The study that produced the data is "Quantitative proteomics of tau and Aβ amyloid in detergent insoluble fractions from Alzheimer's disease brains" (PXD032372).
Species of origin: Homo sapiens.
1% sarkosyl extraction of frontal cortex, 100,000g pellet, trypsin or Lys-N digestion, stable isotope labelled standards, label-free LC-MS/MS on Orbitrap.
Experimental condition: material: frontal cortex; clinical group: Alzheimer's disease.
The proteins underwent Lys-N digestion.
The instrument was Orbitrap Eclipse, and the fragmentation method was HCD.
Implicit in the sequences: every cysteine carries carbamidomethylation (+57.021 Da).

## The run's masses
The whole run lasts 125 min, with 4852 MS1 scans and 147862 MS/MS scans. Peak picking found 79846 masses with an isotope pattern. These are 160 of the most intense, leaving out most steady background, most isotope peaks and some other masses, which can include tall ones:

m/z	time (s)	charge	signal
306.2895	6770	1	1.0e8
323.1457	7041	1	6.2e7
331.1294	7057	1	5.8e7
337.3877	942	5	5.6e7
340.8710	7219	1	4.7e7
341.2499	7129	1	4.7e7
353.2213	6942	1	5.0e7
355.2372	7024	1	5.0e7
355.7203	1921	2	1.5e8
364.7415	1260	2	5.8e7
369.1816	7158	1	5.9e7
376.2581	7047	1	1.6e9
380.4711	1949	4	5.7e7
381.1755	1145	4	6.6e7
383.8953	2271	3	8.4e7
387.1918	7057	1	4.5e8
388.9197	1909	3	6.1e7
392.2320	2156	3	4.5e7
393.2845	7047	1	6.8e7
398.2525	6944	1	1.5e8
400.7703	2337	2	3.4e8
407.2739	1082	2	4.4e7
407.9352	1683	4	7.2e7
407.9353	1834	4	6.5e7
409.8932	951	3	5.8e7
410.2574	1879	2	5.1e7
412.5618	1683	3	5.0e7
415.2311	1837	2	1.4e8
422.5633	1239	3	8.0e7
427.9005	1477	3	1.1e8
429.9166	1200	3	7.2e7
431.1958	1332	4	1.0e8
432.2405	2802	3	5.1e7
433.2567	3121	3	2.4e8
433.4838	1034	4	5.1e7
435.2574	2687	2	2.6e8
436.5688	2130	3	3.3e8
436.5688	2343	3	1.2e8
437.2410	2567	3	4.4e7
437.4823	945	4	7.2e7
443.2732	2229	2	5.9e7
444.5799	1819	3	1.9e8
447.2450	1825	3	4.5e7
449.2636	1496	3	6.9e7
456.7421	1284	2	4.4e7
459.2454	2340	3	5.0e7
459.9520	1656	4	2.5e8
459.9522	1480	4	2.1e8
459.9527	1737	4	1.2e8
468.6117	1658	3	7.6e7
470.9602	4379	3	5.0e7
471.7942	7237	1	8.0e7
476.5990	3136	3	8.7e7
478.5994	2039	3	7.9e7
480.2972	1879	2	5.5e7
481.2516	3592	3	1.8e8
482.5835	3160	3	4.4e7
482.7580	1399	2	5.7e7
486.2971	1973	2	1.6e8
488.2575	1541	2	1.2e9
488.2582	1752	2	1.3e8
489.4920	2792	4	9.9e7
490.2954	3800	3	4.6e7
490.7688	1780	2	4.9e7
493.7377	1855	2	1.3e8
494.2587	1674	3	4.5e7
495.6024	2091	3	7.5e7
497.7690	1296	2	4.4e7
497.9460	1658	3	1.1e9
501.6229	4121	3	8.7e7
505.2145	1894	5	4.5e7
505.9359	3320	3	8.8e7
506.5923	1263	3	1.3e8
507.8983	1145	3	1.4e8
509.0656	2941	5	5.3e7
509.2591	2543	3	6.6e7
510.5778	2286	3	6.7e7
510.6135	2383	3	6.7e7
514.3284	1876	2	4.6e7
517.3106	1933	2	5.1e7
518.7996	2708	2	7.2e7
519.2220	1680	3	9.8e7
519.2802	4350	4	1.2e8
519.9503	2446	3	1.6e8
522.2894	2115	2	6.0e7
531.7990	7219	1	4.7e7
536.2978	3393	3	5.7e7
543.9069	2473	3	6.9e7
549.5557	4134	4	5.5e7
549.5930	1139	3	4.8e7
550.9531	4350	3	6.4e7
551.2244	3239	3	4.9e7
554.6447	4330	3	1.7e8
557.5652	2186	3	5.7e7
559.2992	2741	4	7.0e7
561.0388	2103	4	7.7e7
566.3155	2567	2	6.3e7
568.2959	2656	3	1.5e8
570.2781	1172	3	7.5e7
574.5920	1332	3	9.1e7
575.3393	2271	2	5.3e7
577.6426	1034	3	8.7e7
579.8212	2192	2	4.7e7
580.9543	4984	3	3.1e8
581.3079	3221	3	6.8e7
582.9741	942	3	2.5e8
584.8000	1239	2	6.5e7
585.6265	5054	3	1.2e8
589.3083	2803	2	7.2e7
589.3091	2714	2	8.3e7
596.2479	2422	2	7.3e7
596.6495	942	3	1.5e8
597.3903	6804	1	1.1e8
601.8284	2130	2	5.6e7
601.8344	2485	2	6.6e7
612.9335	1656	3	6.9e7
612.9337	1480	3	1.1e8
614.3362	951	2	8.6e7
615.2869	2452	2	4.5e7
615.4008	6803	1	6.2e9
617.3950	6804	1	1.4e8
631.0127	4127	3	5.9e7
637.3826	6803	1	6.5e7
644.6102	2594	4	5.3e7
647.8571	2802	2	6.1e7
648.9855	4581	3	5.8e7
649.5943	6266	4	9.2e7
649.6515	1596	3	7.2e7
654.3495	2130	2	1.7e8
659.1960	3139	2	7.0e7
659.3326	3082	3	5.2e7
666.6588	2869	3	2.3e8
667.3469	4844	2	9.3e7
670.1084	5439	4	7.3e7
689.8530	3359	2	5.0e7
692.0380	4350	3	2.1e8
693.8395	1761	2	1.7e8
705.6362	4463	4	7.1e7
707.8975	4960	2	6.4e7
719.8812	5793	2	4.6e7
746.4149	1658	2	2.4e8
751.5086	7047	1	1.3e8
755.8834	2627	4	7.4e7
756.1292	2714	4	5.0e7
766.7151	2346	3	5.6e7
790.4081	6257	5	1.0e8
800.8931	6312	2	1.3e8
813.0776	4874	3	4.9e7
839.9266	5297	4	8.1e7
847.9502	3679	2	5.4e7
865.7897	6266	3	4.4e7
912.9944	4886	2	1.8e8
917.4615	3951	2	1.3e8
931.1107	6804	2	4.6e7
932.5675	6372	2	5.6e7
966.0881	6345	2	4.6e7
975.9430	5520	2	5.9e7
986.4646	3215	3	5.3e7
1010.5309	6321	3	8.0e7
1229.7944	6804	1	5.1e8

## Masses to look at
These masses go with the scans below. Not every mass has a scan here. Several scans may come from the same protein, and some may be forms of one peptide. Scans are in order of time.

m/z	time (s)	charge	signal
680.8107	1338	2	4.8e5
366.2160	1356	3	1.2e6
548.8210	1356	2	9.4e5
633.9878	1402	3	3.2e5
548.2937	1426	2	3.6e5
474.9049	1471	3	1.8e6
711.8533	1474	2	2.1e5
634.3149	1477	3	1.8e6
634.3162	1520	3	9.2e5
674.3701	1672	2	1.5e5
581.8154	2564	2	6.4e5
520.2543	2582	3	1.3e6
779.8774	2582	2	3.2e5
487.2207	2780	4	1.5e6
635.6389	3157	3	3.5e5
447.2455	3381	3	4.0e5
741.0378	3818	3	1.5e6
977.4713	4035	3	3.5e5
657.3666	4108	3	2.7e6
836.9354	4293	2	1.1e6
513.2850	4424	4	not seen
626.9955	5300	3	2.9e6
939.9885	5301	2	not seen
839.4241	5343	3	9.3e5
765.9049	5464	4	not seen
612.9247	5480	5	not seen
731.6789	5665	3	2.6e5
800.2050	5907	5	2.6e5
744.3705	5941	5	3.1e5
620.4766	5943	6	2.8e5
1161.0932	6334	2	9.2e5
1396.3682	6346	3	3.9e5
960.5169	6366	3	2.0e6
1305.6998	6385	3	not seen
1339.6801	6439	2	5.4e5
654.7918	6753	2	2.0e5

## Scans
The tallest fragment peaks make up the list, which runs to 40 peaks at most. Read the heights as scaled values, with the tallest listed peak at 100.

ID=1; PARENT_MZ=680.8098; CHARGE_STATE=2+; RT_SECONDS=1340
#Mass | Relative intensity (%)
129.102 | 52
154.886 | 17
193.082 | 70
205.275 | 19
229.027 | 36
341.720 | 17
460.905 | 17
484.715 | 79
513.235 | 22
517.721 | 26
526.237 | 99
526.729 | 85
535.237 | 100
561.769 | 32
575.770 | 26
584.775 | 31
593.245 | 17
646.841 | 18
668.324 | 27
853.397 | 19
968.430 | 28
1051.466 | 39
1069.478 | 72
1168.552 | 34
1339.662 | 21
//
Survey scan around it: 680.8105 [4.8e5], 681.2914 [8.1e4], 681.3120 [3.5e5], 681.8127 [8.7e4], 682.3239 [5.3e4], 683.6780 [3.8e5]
Interpreted peaks: y2 +SS (193.082), b5 (668.324), b7 +NA (853.397), b8 +D (968.430), b8 2+ (484.715), b9 +T (1069.478), b9 2+ (535.237), b10 +V (1168.552), b10 2+ (584.775), b9-H2O (1051.466), b9-H2O 2+ (526.237), b9-NH3 2+ (526.729), b10-H2O 2+ (575.770)
Leading candidate: KECHLNADTVSS
Chance of being right: 90%
From: AP-2 complex subunit beta (AP2B1, P63010)

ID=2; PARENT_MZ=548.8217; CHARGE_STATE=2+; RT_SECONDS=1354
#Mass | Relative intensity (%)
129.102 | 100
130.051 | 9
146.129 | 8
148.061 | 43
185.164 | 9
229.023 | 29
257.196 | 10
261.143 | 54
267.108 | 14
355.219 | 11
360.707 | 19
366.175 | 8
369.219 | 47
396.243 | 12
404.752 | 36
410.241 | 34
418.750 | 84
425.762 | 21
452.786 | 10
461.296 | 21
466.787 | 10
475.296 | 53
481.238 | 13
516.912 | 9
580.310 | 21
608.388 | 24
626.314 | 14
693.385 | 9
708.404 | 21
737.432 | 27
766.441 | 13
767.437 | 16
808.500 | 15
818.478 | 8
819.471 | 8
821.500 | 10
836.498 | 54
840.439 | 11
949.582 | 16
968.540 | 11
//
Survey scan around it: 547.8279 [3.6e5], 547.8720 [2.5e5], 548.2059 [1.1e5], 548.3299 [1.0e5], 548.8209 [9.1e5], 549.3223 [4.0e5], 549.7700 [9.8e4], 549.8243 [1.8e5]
Interpreted peaks: y1 +E (148.061), y2 +L (261.143), y5 +HEV (626.314), y7 +TL (840.439), y8 +K (968.540), b2 +KK (257.196), b5 +TLH (608.388), b6 +E (737.432), b6 2+ (369.219), b7 +V (836.498), b7 2+ (418.750), b8 +L (949.582), b8 2+ (475.296), y1-H2O (130.051), b6-NH3 2+ (360.707), b7-H2O (818.478), b7-NH3 (819.471), b7-NH3 2+ (410.241), b8-NH3 2+ (466.787), a7 (808.500), internal HE (267.108), internal HEV (366.175), internal TLHE (481.238)
Leading candidate: KKTLHEVLE
Chance of being right: 99%
From: Maturin (MTURN, Q8N3F0)

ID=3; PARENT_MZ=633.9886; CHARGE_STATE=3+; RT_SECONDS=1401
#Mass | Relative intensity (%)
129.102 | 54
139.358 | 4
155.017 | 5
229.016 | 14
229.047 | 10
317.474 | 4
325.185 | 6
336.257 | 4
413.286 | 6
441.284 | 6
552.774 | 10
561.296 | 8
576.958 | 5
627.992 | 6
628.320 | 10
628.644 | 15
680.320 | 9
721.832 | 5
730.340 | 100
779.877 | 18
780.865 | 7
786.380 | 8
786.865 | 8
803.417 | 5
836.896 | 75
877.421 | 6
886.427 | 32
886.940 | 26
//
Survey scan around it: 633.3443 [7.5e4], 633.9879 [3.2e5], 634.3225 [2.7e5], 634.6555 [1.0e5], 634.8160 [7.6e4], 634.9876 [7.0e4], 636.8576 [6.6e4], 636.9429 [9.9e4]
Interpreted peaks: y5 (561.296), y10 2+ (552.774), y13 2+ +PEE (730.340), y14 2+ +V (779.877), y15 2+ +N (836.896), y16 2+ +V (886.427), b4 (441.284), y13-NH3 2+ (721.832), y16-H2O 2+ (877.421), b3-NH3 (325.185), a4 (413.286), p-H2O 3+ (627.992), p-NH3 3+ (628.320)
Leading candidate: KVNVPEESRNGETSPRT
Chance of being right: 90%
From: Gamma-adducin (ADD3, Q9UEY8)

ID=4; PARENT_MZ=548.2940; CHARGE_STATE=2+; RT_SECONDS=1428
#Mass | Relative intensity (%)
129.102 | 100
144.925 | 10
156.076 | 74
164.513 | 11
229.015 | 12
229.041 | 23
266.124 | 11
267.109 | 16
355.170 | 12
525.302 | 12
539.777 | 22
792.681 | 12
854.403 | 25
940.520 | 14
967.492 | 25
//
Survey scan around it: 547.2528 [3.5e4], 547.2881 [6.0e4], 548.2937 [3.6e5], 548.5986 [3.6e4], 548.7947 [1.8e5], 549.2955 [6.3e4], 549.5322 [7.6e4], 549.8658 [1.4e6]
Interpreted peaks: y1 +H (156.076), y3 +AQ (355.170), y7 (854.403), y8 +L (967.492), b8 (940.520), y2-H2O (266.124), y2-NH3 (267.109), p-NH3 2+ (539.777)
Leading candidate: KLEEQIAQH
Chance of being right: 95%
From: Dystonin (DST, Q03001)

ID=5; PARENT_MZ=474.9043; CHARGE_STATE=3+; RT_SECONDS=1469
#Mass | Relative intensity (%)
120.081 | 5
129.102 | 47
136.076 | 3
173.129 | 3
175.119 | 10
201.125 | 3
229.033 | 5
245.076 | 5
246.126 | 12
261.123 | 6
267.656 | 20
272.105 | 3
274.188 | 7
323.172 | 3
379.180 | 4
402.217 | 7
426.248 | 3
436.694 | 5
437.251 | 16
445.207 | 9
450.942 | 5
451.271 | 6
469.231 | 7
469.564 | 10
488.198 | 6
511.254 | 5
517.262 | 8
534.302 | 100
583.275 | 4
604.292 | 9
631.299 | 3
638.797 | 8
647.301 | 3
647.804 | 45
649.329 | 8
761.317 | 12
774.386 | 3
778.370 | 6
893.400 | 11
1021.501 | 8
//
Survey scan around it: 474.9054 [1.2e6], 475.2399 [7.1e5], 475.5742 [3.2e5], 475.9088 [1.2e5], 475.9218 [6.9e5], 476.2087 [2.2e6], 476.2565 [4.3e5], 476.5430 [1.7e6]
Interpreted peaks: y1 +R (175.119), y2 +V (274.188), y3 +Y (437.251), y4 +P (534.302), y4 2+ (267.656), y5 +D (649.329), y6 +E (778.370), y7 +D (893.400), y8 +K (1021.501), y8 2+ (511.254), y10 2+ +CL (647.804), b3 +KCL (402.217), b5 2+ +KD (323.172), b6 +E (774.386), b7 2+ +D (445.207), y10-H2O 2+ (638.797), b2-NH3 (272.105), b6-NH3 2+ (379.180), b7-NH3 2+ (436.694), p-NH3 3+ (469.231), internal DE (245.076), internal PY (261.123), internal KDED (488.198), imm(Y) (136.076), p-NH3 3+ iso1 (469.564)
Leading candidate: KCLKDEDPYVR
Chance of being right: 99%
From: AP-2 complex subunit beta (AP2B1, P63010) (or a close relative)

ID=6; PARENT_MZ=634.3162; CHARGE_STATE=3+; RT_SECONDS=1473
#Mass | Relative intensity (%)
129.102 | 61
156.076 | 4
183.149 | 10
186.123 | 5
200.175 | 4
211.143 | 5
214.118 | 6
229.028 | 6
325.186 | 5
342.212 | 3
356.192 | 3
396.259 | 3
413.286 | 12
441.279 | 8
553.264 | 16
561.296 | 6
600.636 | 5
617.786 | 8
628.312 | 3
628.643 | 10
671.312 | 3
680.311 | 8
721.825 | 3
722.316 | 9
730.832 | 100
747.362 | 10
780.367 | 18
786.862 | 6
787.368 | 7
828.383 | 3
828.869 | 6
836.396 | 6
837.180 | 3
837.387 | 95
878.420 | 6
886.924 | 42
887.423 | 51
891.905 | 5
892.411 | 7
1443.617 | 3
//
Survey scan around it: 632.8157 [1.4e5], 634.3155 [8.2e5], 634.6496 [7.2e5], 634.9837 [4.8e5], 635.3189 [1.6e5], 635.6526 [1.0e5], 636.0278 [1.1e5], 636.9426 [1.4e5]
Against scan 3, this peptide measures about 0.98 Da heavier. The peaks in common include scan 3's b4 and y5. Shifted by that mass, divided by the ion's charge: scan 3's y10 2+ to 553.264, y13 2+ to 730.832, y14 2+ to 780.367, y15 2+ to 837.387, y16 2+ to 886.924.
Interpreted peaks: y5 (561.296), y7 +GE (747.362), y10 2+ +SRN[Deamidated] (553.264), y11 2+ +E (617.786), y13 2+ +PE (730.832), y14 2+ +V (780.367), y15 2+ +N (837.387), y16 2+ +V (886.924), b3 +KVN (342.212), b4 +V (441.279), y3-NH3 (356.192), y13-H2O 2+ (721.825), y13-NH3 2+ (722.316), y15-H2O 2+ (828.383), y15-NH3 2+ (828.869), b2-NH3 (211.143), b3-NH3 (325.186), a2 (200.175), a4 (413.286), p-H2O 3+ (628.312), p-NH3 3+ (628.643), internal VN-CO (186.123), internal VN (214.118), y16 2+ iso1 (887.423)
Leading candidate: KVNVPEESRN[Deamidated]GETSPRT
Chance of being right: 98%
From: Gamma-adducin (ADD3, Q9UEY8)

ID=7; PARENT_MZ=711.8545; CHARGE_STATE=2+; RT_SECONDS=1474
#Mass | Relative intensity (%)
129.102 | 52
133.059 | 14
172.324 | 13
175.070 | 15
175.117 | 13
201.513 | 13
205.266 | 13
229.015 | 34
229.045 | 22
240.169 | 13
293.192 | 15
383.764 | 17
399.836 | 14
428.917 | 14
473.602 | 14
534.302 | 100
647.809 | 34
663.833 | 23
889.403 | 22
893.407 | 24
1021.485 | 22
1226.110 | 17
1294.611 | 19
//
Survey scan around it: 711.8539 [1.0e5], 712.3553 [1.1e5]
Same neutral mass as scan 5, in a different charge state and at about the same time. Recurring here: that scan's y1, y4, y7, y8 and y10 2+.
Interpreted peaks: y1 +R (175.117), y4 +PYV (534.302), y7 +DED (893.407), y8 +K (1021.485), y10 +CL (1294.611), y10 2+ (647.809), b7 (889.403)
Leading candidate: KCLKDEDPYVR
Chance of being right: 99%
From: AP-2 complex subunit beta (AP2B1, P63010) (or a close relative)

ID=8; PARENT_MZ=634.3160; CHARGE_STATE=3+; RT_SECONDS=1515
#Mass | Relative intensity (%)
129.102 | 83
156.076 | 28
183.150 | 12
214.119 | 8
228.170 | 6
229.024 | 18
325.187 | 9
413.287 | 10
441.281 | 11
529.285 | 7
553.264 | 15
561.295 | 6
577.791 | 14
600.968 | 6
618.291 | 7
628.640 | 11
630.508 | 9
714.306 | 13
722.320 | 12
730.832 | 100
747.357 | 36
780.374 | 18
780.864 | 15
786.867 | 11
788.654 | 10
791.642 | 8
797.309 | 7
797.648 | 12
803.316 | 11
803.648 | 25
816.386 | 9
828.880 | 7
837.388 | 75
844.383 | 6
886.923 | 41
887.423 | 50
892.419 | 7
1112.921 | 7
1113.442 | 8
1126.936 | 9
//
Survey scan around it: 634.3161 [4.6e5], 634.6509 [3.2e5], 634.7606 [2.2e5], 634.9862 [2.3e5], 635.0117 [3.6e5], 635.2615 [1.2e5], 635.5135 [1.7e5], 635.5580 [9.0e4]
The same precursor as scan 6. Shared peaks include scan 6's b4, y5, y7, y10 2+, y13 2+, y14 2+, y15 2+ and y16 2+.
Interpreted peaks: y5 (561.295), y7 +GE (747.357), y10 2+ +SRN[Deamidated] (553.264), y13 2+ +PEE (730.832), y14 2+ +V (780.374), y15 2+ +N (837.388), y16 2+ +V (886.923), b2 +KV (228.170), b4 +NV (441.281), b10 2+ (577.791), y8-H2O (844.383), y13-NH3 2+ (722.320), y15-NH3 2+ (828.880), b3-NH3 (325.187), a4 (413.287), p-NH3 3+ (628.640), internal VN (214.119), internal PEESRN[Deamidated] (714.306), y16 2+ iso1 (887.423)
Leading candidate: KVNVPEESRN[Deamidated]GETSPRT
Chance of being right: 90%
From: Gamma-adducin (ADD3, Q9UEY8)

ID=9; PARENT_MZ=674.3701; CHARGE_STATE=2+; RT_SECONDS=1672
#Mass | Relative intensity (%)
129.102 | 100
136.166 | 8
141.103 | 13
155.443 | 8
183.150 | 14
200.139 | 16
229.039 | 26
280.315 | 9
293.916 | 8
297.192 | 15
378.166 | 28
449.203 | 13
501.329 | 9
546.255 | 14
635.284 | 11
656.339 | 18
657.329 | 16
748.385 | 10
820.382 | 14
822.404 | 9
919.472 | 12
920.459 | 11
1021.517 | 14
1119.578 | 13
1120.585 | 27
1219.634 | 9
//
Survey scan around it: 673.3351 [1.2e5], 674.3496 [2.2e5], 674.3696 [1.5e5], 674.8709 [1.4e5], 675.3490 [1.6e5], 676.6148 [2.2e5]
Interpreted peaks: y5 (635.284), y6 +I (748.385), y8 +TA (920.459), y9 +T (1021.517), y10 +V (1120.585), y11 +V (1219.634)
Leading candidate: KVVTTAIKEETE
Chance of being right: 99%
From: Dystonin (DST, Q03001)

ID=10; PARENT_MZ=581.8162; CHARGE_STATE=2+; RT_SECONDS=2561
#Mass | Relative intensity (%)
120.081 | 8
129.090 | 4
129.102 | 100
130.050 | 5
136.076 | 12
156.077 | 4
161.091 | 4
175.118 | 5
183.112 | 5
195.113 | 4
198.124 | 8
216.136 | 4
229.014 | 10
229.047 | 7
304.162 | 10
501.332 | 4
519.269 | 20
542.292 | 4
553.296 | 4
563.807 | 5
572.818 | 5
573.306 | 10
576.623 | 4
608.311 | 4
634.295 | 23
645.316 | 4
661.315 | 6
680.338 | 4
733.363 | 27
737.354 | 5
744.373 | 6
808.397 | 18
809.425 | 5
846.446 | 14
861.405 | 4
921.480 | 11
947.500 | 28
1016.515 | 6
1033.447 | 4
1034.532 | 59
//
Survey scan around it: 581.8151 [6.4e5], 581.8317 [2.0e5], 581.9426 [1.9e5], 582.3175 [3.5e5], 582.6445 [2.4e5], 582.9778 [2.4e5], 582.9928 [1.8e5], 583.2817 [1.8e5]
Interpreted peaks: y1 +R (175.118), y4 +ALC (519.269), y5 +D (634.295), y6 +V (733.363), y7 +L (846.446), y8 +T (947.500), y9 +S (1034.532), b2 +KS (216.136), y9-H2O (1016.515), b2-H2O (198.124), p-NH3 2+ (573.306)
Leading candidate: KSTLVDALCR
Chance of being right: 99%
From: Tripeptidyl-peptidase 2 (TPP2, P29144)

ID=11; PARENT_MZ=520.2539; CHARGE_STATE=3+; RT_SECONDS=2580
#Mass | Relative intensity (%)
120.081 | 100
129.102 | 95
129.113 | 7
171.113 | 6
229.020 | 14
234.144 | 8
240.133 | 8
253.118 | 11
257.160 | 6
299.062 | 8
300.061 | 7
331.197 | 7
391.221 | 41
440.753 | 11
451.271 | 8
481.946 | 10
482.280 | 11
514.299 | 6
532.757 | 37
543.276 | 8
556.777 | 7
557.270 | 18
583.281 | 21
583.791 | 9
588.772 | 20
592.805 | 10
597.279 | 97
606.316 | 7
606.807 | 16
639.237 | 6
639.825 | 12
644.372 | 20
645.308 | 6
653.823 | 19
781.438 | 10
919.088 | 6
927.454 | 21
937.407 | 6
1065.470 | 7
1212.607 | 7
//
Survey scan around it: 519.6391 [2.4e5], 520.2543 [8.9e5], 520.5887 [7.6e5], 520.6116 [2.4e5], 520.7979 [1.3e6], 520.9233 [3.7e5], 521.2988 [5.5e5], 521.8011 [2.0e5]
Interpreted peaks: y2 +FS (253.118), b2 +KQ (257.160), b8 (927.454), b9 2+ +H (532.757), b10 2+ +E (597.279), b11 2+ +L (653.823), b2-NH3 (240.133), b2-H2O 2+ (120.081), b10-NH3 2+ (588.772), b11-NH3 2+ (645.308), internal GL (171.113)
Leading candidate: KQQGLEENHELFS
Chance of being right: 90%
From: a variant or close relative of Gamma-adducin (ADD3, Q9UEY8)

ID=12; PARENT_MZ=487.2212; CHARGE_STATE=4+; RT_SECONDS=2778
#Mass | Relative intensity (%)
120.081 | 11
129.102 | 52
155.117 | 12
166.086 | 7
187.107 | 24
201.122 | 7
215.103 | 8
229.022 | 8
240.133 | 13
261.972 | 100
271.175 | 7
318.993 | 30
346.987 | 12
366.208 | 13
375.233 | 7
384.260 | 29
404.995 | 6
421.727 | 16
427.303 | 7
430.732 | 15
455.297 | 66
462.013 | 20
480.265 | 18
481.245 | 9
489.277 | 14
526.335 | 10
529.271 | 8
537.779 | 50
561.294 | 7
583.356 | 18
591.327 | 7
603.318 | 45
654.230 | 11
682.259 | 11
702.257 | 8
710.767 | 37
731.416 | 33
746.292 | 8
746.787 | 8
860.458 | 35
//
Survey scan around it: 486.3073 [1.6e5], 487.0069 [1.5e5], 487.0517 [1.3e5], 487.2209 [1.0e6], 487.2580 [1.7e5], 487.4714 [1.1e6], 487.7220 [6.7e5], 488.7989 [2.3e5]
Interpreted peaks: -
Leading candidate: unknown

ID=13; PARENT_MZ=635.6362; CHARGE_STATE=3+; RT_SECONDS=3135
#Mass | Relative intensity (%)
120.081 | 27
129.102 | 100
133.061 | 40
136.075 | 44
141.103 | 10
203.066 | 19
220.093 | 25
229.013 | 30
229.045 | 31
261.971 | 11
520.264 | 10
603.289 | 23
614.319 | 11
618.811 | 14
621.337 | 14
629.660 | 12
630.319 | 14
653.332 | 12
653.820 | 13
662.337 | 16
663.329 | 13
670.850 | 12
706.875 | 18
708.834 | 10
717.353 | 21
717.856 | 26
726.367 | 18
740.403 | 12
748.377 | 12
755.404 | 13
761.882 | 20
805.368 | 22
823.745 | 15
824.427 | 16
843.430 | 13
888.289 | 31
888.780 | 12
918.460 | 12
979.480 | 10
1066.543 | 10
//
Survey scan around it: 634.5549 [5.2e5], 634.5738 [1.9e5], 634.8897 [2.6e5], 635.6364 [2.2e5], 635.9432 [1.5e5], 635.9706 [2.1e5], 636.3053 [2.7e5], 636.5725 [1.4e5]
Interpreted peaks: y1 +N (133.061), y2 +S (220.093), b5 (614.319), b8 +IHD (979.480), b11 2+ +SLG (618.811), b12 2+ +S (662.337), b13 2+ +Q (726.367), b14 2+ +A (761.882), y2-NH3 (203.066), b12-H2O 2+ (653.332), b12-NH3 2+ (653.820), b13-H2O 2+ (717.353), b13-NH3 2+ (717.856), imm(Y) (136.075)
Leading candidate: KEQLDIHDSLGSQAYSN
Chance of being right: 99%
From: Dystonin (DST, Q03001)

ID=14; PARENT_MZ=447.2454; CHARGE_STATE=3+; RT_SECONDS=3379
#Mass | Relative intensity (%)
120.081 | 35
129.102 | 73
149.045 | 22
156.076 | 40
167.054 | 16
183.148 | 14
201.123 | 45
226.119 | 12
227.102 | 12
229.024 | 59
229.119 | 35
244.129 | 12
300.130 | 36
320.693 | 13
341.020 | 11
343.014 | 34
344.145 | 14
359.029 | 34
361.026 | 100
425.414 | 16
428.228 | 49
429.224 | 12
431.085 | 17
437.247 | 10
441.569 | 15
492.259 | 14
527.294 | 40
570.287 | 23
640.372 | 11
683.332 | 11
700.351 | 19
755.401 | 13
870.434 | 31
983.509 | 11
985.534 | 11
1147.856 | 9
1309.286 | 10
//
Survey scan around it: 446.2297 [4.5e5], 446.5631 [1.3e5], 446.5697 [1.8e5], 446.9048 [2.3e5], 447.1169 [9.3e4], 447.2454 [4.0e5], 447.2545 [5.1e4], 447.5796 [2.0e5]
Interpreted peaks: y1 +H (156.076), y3 +SG (300.130), y4 +K (428.228), y5 +V (527.294), y6 +L (640.372), y6 2+ (320.693), y7 +D (755.401), y8 +D (870.434), y9 +I (983.509), y9 2+ (492.259), b2 +KD (244.129), b6 (700.351), b2-H2O (226.119), b2-NH3 (227.102), b6-NH3 (683.332), p-NH3 3+ (441.569), internal IDD (344.145)
Leading candidate: KDIIDDLVKSGH
Chance of being right: 99%
From: Dystonin (DST, Q03001)

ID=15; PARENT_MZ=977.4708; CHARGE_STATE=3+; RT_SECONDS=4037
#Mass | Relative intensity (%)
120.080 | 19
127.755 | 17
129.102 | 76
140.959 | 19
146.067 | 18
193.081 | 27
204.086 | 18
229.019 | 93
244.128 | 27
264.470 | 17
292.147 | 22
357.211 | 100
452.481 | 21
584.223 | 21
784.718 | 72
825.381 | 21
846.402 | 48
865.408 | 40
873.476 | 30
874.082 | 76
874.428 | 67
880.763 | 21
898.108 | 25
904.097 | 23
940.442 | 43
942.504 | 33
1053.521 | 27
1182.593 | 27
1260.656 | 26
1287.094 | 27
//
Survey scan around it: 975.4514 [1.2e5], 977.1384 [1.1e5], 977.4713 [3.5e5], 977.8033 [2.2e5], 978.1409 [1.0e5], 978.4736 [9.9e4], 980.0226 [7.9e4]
Interpreted peaks: y2 +SS (193.081), y3 +V (292.147), y22 2+ (1287.094), b2 +KD (244.128), b3 +I (357.211), b8 (940.442), b9 +L (1053.521), imm(F) (120.080)
Leading candidate: KDIPNENELQFQIKECHLNADTVSS as its M+1 isotope
Chance of being right: 90%
From: AP-2 complex subunit beta (AP2B1, P63010)

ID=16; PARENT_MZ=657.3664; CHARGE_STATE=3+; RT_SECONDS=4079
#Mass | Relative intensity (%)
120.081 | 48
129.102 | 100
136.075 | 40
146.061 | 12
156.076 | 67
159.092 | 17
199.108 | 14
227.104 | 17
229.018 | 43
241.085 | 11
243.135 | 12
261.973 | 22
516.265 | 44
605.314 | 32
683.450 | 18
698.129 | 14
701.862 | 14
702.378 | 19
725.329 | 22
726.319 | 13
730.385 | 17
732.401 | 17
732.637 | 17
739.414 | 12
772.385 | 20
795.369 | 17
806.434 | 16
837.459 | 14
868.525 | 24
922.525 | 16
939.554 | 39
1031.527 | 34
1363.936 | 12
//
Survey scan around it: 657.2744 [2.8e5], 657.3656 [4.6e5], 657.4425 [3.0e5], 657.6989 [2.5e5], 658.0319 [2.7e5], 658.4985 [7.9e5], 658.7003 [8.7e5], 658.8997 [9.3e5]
Interpreted peaks: y5 (605.314), y9 (1031.527), y9 2+ (516.265), b6 (683.450), b8 +GQ (868.525), b9 +A (939.554), y2-H2O (243.135), b9-NH3 (922.525)
Leading candidate: KLLQSIGQAPESISEKEL
Chance of being right: 60%
Other contenders: another sequence or form (prob. 40%)
From: NEDD8-activating enzyme E1 regulatory subunit (NAE1, Q13564), if the peptide is right

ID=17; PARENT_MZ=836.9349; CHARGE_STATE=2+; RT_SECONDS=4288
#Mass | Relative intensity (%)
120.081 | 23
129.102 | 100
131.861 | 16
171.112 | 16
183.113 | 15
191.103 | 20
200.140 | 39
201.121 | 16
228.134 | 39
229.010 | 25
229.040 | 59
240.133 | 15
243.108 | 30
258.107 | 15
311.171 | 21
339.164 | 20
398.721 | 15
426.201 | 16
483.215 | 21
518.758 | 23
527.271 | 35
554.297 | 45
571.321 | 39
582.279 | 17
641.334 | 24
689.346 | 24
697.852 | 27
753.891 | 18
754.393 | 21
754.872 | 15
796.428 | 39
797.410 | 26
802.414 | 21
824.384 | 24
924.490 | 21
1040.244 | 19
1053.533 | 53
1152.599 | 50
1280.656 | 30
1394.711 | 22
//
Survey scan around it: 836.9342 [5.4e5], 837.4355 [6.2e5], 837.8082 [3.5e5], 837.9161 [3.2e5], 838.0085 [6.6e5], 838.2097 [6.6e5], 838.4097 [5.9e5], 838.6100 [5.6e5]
Interpreted peaks: b5 (571.321), b7 +PQ (796.428), b7 2+ (398.721), b8 +Q (924.490), b9 +E (1053.533), b9 2+ (527.271), b10 +V (1152.599), b11 +Q (1280.656), b12 +N (1394.711), b12 2+ (697.852), b13 2+ +I (754.393), b2-NH3 (240.133), b5-NH3 (554.297), b9-NH3 2+ (518.758), b12-NH3 2+ (689.346), internal VQ-CO (200.140), internal VQ (228.134), internal QN (243.108), internal QE (258.107), imm(F) (120.081)
Leading candidate: KQLSNPQQEVQNIF
Chance of being right: 99%
From: AP-2 complex subunit alpha-2 (AP2A2, O94973)

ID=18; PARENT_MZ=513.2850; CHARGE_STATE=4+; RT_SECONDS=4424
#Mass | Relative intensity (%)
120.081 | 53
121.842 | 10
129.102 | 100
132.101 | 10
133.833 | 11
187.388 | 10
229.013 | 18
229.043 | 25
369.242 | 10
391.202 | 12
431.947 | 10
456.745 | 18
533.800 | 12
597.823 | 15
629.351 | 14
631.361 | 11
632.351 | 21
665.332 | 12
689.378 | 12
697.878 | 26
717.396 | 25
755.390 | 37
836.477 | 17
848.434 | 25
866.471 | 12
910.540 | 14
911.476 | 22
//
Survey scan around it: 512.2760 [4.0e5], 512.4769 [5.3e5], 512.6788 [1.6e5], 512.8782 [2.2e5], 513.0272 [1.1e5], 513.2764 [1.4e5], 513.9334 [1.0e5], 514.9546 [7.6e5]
Interpreted peaks: y9 2+ (597.823), y11 2+ +SL (697.878), y12 2+ +D (755.390), y13 2+ +W (848.434), b15 3+ (632.351), y11-NH3 2+ (689.378)
Leading candidate: KLIWDSLEERIINRQH
Chance of being right: 90%
From: Dystonin (DST, Q03001)

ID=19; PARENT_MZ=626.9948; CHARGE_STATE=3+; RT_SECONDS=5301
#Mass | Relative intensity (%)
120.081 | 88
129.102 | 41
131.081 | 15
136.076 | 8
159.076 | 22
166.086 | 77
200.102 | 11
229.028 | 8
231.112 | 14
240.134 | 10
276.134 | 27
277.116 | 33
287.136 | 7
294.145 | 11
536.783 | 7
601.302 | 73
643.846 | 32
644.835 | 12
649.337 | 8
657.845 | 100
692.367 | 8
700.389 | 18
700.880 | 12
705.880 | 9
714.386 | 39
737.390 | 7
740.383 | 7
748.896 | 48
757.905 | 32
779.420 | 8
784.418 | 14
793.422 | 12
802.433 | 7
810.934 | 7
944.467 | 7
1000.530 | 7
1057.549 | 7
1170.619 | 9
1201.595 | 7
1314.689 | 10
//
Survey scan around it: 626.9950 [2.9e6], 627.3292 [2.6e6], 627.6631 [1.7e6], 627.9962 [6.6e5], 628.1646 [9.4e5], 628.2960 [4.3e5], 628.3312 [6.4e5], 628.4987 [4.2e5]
Interpreted peaks: y1 +F (166.086), y2 +Q (294.145), b9 2+ (536.783), b10 +E (1201.595), b10 2+ (601.302), b11 +L (1314.689), b11 2+ (657.845), b12 2+ +L (714.386), b13 2+ +S (757.905), b14 2+ +A (793.422), y2-H2O (276.134), y2-NH3 (277.116), b2-H2O (240.134), b11-NH3 2+ (649.337), b12-NH3 2+ (705.880), b13-H2O 2+ (748.896), b14-H2O 2+ (784.418), internal SA-CO (131.081), internal SA (159.076), internal AQ (200.102), internal SAQ (287.136), imm(F) (120.081)
Leading candidate: KEAVSQRLCELLSAQF
Chance of being right: 90%
From: AP-2 complex subunit alpha-2 (AP2A2, O94973)

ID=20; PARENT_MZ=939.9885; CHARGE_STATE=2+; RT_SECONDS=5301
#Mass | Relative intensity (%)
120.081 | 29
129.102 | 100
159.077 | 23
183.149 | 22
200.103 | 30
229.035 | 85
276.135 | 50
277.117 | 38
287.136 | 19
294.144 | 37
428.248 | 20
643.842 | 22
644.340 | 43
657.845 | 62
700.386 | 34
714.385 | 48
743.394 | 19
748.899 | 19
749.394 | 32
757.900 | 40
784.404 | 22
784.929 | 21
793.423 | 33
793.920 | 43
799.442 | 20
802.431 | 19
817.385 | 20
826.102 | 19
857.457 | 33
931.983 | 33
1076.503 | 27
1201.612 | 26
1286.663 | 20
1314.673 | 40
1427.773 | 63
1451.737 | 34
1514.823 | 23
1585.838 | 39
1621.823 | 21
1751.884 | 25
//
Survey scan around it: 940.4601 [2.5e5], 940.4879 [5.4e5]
Same neutral mass as scan 19, in a different charge state and at about the same time. Recurring here: scan 19's b10, b11, b11 2+, b12 2+, b13 2+, b14 2+ and y2.
Interpreted peaks: y2 +QF (294.144), y12 (1451.737), y14 +AV (1621.823), b4 (428.248), b7 +SQR (799.442), b10 +LCE (1201.612), b11 +L (1314.673), b11 2+ (657.845), b12 +L (1427.773), b12 2+ (714.385), b13 +S (1514.823), b13 2+ (757.900), b14 +A (1585.838), b14 2+ (793.423), b15 2+ +Q (857.457), y2-H2O (276.135), y2-NH3 (277.117), y14-H2O 2+ (802.431), b13-H2O 2+ (748.899), b13-NH3 2+ (749.394), b14-H2O 2+ (784.404), internal SA (159.077), internal AQ (200.103), internal SAQ (287.136), imm(F) (120.081), b14 2+ iso1 (793.920)
Leading candidate: KEAVSQRLCELLSAQF
Chance of being right: 99%
From: AP-2 complex subunit alpha-2 (AP2A2, O94973)

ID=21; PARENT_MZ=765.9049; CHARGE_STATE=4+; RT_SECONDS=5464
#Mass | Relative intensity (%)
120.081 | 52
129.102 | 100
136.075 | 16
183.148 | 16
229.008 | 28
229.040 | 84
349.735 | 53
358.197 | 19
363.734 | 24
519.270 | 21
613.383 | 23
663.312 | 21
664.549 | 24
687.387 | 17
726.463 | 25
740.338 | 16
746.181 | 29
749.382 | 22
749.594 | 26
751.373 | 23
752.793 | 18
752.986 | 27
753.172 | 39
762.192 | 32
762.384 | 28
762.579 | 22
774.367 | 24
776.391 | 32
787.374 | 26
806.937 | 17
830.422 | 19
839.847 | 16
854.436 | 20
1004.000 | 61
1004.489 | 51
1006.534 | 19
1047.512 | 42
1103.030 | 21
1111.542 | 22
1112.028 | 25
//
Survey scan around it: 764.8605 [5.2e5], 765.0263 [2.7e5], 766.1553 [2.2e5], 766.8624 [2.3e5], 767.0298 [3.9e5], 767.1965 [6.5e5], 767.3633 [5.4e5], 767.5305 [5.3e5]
Interpreted peaks: y5 (663.312), y6 +I (776.391), y16 2+ (1004.000), y17 2+ +S (1047.512), y18 2+ +Q (1111.542), b5 (613.383), b6 +I (726.463), b6 2+ (363.734), b17 2+ (1006.534), y1-H2O (129.102), y18-NH3 2+ (1103.030), imm(F) (120.081)
Leading candidate: KRVTQILQSPAFREDLECLIQEQMK
Chance of being right: 90%
From: Gamma-adducin (ADD3, Q9UEY8)

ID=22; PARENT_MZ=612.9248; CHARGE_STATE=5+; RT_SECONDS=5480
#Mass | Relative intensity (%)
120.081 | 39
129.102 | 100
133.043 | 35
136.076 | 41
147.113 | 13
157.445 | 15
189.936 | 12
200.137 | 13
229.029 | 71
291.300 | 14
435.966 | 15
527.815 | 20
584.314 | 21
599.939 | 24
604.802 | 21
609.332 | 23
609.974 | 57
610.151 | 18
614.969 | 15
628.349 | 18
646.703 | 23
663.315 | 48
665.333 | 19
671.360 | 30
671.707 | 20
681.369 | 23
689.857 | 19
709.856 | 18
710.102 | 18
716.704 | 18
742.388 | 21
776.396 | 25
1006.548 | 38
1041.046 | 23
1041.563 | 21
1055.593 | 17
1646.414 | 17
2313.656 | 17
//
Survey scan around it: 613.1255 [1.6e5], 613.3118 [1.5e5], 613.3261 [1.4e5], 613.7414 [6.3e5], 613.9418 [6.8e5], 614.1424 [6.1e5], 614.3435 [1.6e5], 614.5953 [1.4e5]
Same neutral mass as scan 21, in a different charge state and at about the same time. Recurring here: scan 21's b17 2+, y5 and y6.
Interpreted peaks: y1 +K (147.113), y5 (663.315), y6 +I (776.396), b9 2+ (527.815), b16 3+ (628.349), b17 2+ +E (1006.548), b17 3+ (671.360), y1-H2O (129.102), p-H2O 5+ (609.332), imm(F) (120.081), imm(C(cam)) (133.043)
Leading candidate: KRVTQILQSPAFREDLECLIQEQMK
Chance of being right: 90%
From: Gamma-adducin (ADD3, Q9UEY8)

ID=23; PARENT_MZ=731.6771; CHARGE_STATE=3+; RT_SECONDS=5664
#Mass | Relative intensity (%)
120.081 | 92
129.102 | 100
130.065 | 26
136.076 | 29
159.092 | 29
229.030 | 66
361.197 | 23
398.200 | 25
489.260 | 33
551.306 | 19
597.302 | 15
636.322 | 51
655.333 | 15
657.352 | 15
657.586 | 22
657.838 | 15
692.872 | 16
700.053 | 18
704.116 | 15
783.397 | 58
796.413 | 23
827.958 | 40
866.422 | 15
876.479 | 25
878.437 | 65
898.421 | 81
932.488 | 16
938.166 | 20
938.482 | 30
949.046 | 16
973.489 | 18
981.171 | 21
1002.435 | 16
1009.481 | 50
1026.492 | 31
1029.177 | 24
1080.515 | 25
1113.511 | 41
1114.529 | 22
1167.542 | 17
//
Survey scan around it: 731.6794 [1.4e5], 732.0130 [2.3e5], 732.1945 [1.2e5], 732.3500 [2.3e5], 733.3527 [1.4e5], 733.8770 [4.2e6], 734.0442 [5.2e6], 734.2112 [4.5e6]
Interpreted peaks: y2 +RW (361.197), y3 +Q (489.260), y4 +F (636.322), y5 +F (783.397), y6 +D (898.421), y7 +Q (1026.492), y8 +S (1113.511), b4 (551.306), b7 +PTE (878.437), b8 +M (1009.481), b9 +A (1080.515), b10 +S (1167.542), imm(F) (120.081), imm(W) (159.092)
Leading candidate: KFFQPTEMASQDFFQRW
Chance of being right: 99%
From: AP-2 complex subunit alpha-2 (AP2A2, O94973)

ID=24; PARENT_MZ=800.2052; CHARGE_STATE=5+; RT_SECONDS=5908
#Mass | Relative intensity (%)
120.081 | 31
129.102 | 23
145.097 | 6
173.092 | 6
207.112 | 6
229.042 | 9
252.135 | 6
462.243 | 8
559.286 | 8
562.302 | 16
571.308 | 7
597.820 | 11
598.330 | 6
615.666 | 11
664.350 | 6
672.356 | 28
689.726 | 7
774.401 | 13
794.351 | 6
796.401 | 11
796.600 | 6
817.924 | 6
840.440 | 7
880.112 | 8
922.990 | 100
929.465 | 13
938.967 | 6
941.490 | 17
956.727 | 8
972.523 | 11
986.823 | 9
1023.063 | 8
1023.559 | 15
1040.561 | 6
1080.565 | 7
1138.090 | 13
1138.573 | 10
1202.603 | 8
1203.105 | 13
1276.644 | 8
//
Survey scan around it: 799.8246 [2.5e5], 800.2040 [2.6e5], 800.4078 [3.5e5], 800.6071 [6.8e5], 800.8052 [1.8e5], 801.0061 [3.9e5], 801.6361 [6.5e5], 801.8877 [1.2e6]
Interpreted peaks: y12 2+ (774.401), y13 2+ +S (817.924), y15 2+ +PL (922.990), y15 3+ (615.666), y16 2+ +V (972.523), y17 2+ +T (1023.063), y18 2+ +D (1080.565), y19 2+ +D (1138.090), y20 2+ +E (1202.603), y22 3+ +SF (880.112), b6 (672.356), b8 +PA (840.440), b9 +T (941.490), b10 +V (1040.561), b11 2+ +T (571.308), b9-H2O 2+ (462.243), b11-H2O 2+ (562.302), b12-H2O 2+ (597.820), p-H2O 5+ (796.600), internal AT-CO (145.097), internal AT (173.092), imm(F) (120.081), y17 2+ iso1 (1023.559), y20 2+ iso1 (1203.105)
Leading candidate: KSDVEIPATVTAFSFEDDTVPLSPLKYMAQRQQRE
Chance of being right: 90%
From: Gamma-adducin (ADD3, Q9UEY8)

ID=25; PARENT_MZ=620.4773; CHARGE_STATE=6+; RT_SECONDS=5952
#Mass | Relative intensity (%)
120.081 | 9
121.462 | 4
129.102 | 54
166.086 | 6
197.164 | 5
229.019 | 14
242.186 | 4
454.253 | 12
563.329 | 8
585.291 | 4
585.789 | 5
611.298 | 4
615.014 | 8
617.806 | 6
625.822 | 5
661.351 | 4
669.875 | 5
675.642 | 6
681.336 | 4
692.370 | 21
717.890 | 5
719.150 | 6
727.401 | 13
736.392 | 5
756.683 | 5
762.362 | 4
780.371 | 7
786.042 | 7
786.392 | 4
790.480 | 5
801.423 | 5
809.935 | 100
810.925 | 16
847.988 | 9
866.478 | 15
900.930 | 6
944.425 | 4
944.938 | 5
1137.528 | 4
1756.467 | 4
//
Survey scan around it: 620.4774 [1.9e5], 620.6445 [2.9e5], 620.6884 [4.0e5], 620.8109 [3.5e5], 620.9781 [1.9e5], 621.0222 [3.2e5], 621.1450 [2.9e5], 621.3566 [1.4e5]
Interpreted peaks: y1 +F (166.086), y4 +LQR (563.329), y5 +E (692.370), y7 2+ +SK (454.253), y10 2+ +LDD (625.822), y12 2+ +AL (717.890), b16-NH3 2+ (944.425), imm(F) (120.081)
Leading candidate: KTRPDGNCFYRAFGFSHLEALLDDSKELQRF
Chance of being right: 60%
Other contenders: another sequence or form (prob. 40%)
From: Ubiquitin thioesterase OTUB1 (OTUB1, Q96FW1), if the peptide is right

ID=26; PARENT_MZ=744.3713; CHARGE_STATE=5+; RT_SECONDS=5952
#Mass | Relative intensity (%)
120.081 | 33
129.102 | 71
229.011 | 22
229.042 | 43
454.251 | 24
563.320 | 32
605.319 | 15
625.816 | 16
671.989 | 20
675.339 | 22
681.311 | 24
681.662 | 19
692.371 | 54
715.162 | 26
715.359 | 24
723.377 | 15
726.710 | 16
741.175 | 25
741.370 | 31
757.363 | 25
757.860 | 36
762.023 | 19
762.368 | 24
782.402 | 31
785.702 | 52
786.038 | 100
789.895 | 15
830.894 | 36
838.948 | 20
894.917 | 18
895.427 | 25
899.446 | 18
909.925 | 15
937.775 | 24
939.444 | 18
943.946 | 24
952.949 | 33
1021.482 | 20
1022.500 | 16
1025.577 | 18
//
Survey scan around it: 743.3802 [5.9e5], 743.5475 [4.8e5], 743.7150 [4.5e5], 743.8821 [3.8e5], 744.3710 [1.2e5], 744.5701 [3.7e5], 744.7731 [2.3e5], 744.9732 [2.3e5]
Interpreted peaks: y4 (563.320), y5 +E (692.371), y7 2+ +SK (454.251), y10 2+ +LDD (625.816), y13 2+ +EAL (782.402), y14 2+ +L (838.948), y15 3+ +H (605.319), b16 2+ (952.949), b17 2+ +H (1021.482), b17 3+ (681.311), b19 3+ +LE (762.023), b20 3+ +A (785.702), b23 3+ +LLD (899.446), b24 3+ +D (937.775), y5-NH3 (675.339), b16-H2O 2+ (943.946), imm(F) (120.081), b20 3+ iso1 (786.038)
Leading candidate: KTRPDGNCFYRAFGFSHLEALLDDSKELQRF
Chance of being right: 90%
From: Ubiquitin thioesterase OTUB1 (OTUB1, Q96FW1)

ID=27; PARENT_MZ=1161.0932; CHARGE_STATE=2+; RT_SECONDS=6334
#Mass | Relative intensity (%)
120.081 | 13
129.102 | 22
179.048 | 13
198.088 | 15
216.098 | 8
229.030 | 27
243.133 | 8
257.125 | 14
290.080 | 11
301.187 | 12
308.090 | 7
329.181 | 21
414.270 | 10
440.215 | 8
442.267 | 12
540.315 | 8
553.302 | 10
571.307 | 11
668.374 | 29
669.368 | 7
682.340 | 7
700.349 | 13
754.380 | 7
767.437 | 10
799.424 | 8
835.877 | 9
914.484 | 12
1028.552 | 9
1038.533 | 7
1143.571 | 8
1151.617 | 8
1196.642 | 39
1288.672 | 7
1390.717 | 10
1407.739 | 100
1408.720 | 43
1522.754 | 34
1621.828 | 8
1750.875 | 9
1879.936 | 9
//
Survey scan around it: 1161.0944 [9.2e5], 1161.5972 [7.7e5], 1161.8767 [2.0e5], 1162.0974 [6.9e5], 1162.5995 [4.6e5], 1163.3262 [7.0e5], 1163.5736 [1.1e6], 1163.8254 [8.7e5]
Interpreted peaks: y2 +HT (257.125), y5 +GII (540.315), y7 +GA (668.374), y8 +V (767.437), y10 +NF (1028.552), y12 +PA (1196.642), y14 +PN (1407.739), y15 +D (1522.754), y16 +V (1621.828), y17 +E (1750.875), y18 +E (1879.936), b3 +GSA (216.098), b4 +L (329.181), b5 +L (442.267), b6 +E (571.307), b7 +E (700.349), b8 +V (799.424), y14-NH3 (1390.717), b3-H2O (198.088), b6-H2O (553.302), b7-H2O (682.340), a4 (301.187), a5 (414.270), internal LE (243.133), imm(F) (120.081)
Leading candidate: GSALLEEVDPNPANFVGAGIIHT
Chance of being right: 99%
From: AP-2 complex subunit alpha-2 (AP2A2, O94973)

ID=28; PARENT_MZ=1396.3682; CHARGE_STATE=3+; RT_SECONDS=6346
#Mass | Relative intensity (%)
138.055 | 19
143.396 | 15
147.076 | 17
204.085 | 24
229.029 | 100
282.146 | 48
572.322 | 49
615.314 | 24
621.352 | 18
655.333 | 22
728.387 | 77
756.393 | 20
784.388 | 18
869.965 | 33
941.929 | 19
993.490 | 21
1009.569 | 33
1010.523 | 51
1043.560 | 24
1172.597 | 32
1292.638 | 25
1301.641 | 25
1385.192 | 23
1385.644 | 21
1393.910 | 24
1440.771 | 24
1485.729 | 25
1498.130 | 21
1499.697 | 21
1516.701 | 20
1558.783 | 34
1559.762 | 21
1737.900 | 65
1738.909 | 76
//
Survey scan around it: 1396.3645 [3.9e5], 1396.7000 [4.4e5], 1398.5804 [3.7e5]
Interpreted peaks: y1 +Q (147.076), y8 (1043.560), y9 +E (1172.597), y10 +E (1301.641), y13 +GSL (1558.783), b5 (572.322), b12-NH3 2+ (655.333)
Leading candidate: KCGILPISQESLLLGDVAYYDYQGSLEEQEERIQLQ as its M+2 isotope
Chance of being right: 55%
Other contenders: another sequence or form (prob. 45%)
From: Gamma-adducin (ADD3, Q9UEY8), if the peptide is right

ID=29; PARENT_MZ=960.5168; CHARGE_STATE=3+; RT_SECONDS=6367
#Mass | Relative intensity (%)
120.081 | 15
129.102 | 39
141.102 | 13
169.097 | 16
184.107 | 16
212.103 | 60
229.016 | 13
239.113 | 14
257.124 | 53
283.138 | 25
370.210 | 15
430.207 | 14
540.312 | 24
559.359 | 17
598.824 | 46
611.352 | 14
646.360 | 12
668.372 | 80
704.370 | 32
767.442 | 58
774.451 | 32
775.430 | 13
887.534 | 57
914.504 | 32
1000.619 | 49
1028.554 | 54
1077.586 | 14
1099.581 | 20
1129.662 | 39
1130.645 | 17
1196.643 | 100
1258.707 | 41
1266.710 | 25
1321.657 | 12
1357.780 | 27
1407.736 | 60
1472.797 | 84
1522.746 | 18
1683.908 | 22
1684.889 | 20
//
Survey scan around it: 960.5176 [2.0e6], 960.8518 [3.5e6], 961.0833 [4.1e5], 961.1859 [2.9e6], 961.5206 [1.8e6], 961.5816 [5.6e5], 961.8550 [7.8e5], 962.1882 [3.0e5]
Against scan 27, this peptide measures about 558.36 Da heavier. Recurring here: that scan's y2, y5, y7, y8, y10, y12 and y14. Shifted by that mass: scan 27's b3 to 774.451 (b8 here), b4 to 887.534 (b9 here), b5 to 1000.619 (b10 here), b6 to 1129.662 (b11 here), b7 to 1258.707 (b12 here).
Interpreted peaks: y2 +HT (257.124), y3 +I (370.210), y5 +GI (540.312), y6 +A (611.352), y7 +G (668.372), y8 +V (767.442), y9 +F (914.504), y10 +N (1028.554), y11 +A (1099.581), y12 +P (1196.643), y12 2+ (598.824), y14 +PN (1407.736), y14 2+ (704.370), b5 (559.359), b8 +GSA (774.451), b9 +L (887.534), b10 +L (1000.619), b11 +E (1129.662), b12 +E (1258.707), b13 +V (1357.780), b14 +D (1472.797), b16 +PN (1683.908), y2-H2O (239.113), internal PA-CO (141.102), internal PA (169.097), internal PN-CO (184.107), internal PN (212.103), internal NPA (283.138), internal PANF (430.207), imm(F) (120.081)
Leading candidate: KIIGFGSALLEEVDPNPANFVGAGIIHT
Chance of being right: 99%
From: AP-2 complex subunit alpha-2 (AP2A2, O94973)

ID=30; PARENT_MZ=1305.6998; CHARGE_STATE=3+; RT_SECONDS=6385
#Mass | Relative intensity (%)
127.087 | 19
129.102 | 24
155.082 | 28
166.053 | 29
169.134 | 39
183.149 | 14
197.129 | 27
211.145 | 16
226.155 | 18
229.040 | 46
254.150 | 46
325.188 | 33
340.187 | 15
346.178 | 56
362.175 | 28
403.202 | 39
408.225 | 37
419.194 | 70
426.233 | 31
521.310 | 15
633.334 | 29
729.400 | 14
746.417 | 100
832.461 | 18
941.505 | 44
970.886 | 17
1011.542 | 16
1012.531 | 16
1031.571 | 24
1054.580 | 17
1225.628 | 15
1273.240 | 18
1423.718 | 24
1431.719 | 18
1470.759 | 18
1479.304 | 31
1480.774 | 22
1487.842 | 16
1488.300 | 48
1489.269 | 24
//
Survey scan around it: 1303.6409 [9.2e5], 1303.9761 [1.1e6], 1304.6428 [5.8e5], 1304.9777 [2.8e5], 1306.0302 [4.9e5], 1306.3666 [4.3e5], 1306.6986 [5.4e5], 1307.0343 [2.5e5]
Interpreted peaks: y3 +PVM (346.178), y4 +G (403.202), y9 (941.505), y10 +L (1054.580), b6 (633.334), b7 +I (746.417), b16 2+ (832.461), b7-NH3 (729.400), internal GPV (254.150), internal PLN (325.188), internal PLNT (426.233)
Leading candidate: KNSFGVIPSTPLAIHTPLM[Oxidation]PNQSIDVSLPLNTLGPVM
Chance of being right: 60%
Other contenders: another sequence or form (prob. 40%)
From: AP-2 complex subunit beta (AP2B1, P63010), if the peptide is right

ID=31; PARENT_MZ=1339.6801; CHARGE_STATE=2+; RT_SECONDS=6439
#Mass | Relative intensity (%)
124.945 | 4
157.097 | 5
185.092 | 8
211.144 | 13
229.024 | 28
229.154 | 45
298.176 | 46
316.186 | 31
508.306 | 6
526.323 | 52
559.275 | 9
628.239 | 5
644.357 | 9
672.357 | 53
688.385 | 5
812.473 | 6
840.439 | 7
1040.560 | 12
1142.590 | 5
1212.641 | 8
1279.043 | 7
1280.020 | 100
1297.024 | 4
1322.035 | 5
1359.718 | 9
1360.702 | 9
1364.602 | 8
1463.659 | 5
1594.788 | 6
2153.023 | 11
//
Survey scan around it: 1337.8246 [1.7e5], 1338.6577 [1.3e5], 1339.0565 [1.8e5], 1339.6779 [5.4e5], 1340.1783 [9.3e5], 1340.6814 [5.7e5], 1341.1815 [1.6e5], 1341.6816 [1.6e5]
Against scan 24, the neutral mass is about 1318.64 Da lighter. The peaks in common include that scan's b6, b8 and b10.
Interpreted peaks: y2 +PL (229.154), y3 +S (316.186), y5 +PL (526.323), b5 (559.275), b6 +I (672.357), b8 +PA (840.439), b10 +TV (1040.560), b12 +TA (1212.641), b13 +F (1359.718), b20 (2153.023), y2-H2O (211.144), y3-H2O (298.176), y5-H2O (508.306), a6 (644.357), internal SP-CO (157.097), internal SP (185.092)
Leading candidate: KSDVEIPATVTAFSFEDDTVPLSPL
Chance of being right: 90%
From: Gamma-adducin (ADD3, Q9UEY8)

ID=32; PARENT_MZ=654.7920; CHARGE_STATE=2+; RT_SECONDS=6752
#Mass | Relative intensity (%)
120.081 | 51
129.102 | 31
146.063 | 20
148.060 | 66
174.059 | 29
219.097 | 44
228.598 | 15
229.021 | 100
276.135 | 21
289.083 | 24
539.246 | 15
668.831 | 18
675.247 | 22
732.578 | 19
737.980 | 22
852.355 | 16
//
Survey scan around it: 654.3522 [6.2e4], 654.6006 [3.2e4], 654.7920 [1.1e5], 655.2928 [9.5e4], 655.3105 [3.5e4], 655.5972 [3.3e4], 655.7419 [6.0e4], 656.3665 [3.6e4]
Interpreted peaks: y1 +E (148.060), y2 +A (219.097), b1 +[Acetyl]-M (174.059), b2 +D (289.083), b5-NH3 (675.247), a1 (146.063), internal FQ (276.135), imm(F) (120.081)
Leading candidate: [Acetyl]-MDFQQLADVAE
Chance of being right: 90%
From: Maturin (MTURN, Q8N3F0)

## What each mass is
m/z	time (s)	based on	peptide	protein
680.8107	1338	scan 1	KECHLNADTVSS	AP2B1
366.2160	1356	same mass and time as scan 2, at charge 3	KKTLHEVLE	MTURN
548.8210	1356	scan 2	KKTLHEVLE	MTURN
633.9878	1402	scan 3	KVNVPEESRNGETSPRT	ADD3
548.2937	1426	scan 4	KLEEQIAQH	DST
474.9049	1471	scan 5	KCLKDEDPYVR	AP2B1 (or a close relative)
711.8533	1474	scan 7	KCLKDEDPYVR	AP2B1 (or a close relative)
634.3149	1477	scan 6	KVNVPEESRN[Deamidated]GETSPRT	ADD3
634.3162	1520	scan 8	KVNVPEESRN[Deamidated]GETSPRT	ADD3
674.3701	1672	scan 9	KVVTTAIKEETE	DST
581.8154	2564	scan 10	KSTLVDALCR	TPP2
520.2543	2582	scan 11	KQQGLEENHELFS	a variant or close relative of ADD3
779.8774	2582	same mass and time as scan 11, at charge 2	KQQGLEENHELFS	a variant or close relative of ADD3
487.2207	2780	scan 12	unknown	-
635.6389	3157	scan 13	KEQLDIHDSLGSQAYSN	DST
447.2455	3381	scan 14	KDIIDDLVKSGH	DST
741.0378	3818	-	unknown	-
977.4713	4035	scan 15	KDIPNENELQFQIKECHLNADTVSS as its M+1 isotope	AP2B1
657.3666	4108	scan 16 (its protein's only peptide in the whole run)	KLLQSIGQAPESISEKEL (uncertain)	NAE1, if the peptide is right (rests on one peptide)
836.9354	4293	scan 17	KQLSNPQQEVQNIF	AP2A2
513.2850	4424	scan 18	KLIWDSLEERIINRQH	DST
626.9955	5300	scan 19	KEAVSQRLCELLSAQF	AP2A2
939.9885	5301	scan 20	KEAVSQRLCELLSAQF	AP2A2
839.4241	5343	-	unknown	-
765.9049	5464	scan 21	KRVTQILQSPAFREDLECLIQEQMK	ADD3
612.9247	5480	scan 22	KRVTQILQSPAFREDLECLIQEQMK	ADD3
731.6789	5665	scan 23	KFFQPTEMASQDFFQRW	AP2A2
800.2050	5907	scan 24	KSDVEIPATVTAFSFEDDTVPLSPLKYMAQRQQRE	ADD3
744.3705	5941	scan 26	KTRPDGNCFYRAFGFSHLEALLDDSKELQRF	OTUB1
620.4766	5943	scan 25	KTRPDGNCFYRAFGFSHLEALLDDSKELQRF (uncertain)	OTUB1, if the peptide is right
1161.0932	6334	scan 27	GSALLEEVDPNPANFVGAGIIHT	AP2A2
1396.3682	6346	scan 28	KCGILPISQESLLLGDVAYYDYQGSLEEQEERIQLQ as its M+2 isotope (uncertain)	ADD3, if the peptide is right
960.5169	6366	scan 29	KIIGFGSALLEEVDPNPANFVGAGIIHT	AP2A2
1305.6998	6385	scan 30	KNSFGVIPSTPLAIHTPLM[Oxidation]PNQSIDVSLPLNTLGPVM (uncertain)	AP2B1, if the peptide is right
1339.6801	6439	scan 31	KSDVEIPATVTAFSFEDDTVPLSPL	ADD3
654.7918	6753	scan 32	[Acetyl]-MDFQQLADVAE	MTURN

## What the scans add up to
- Scans 1, 5, 7 and 15: 3 peptides of AP-2 complex subunit beta (AP2B1, P63010). These scans cover residues 128-138 and 842-866 of its 937 residues. 1 of the peptides could also come from a close relative. Scan 30 may belong here too.
- Scans 2 and 32: 2 peptides of Maturin (MTURN, Q8N3F0). These scans cover residues 1-11 and 79-87 of its 131 residues.
- Scans 3, 6, 8, 11, 21, 22, 24 and 31: 5 peptides of Gamma-adducin (ADD3, Q9UEY8) or of its close relatives. Scan 28 may belong here too.
- Scans 4, 9, 13, 14 and 18: 5 peptides of Dystonin (DST, Q03001). These scans cover residues 3753-3764, 5082-5098, 5536-5544, 5882-5893 and 6355-6370 of its 7570 residues.
- Scans 17, 19, 20, 23, 27 and 29: 5 peptides of AP-2 complex subunit alpha-2 (AP2A2, O94973). These scans cover residues 825-855, 869-896 and 924-939 of its 939 residues.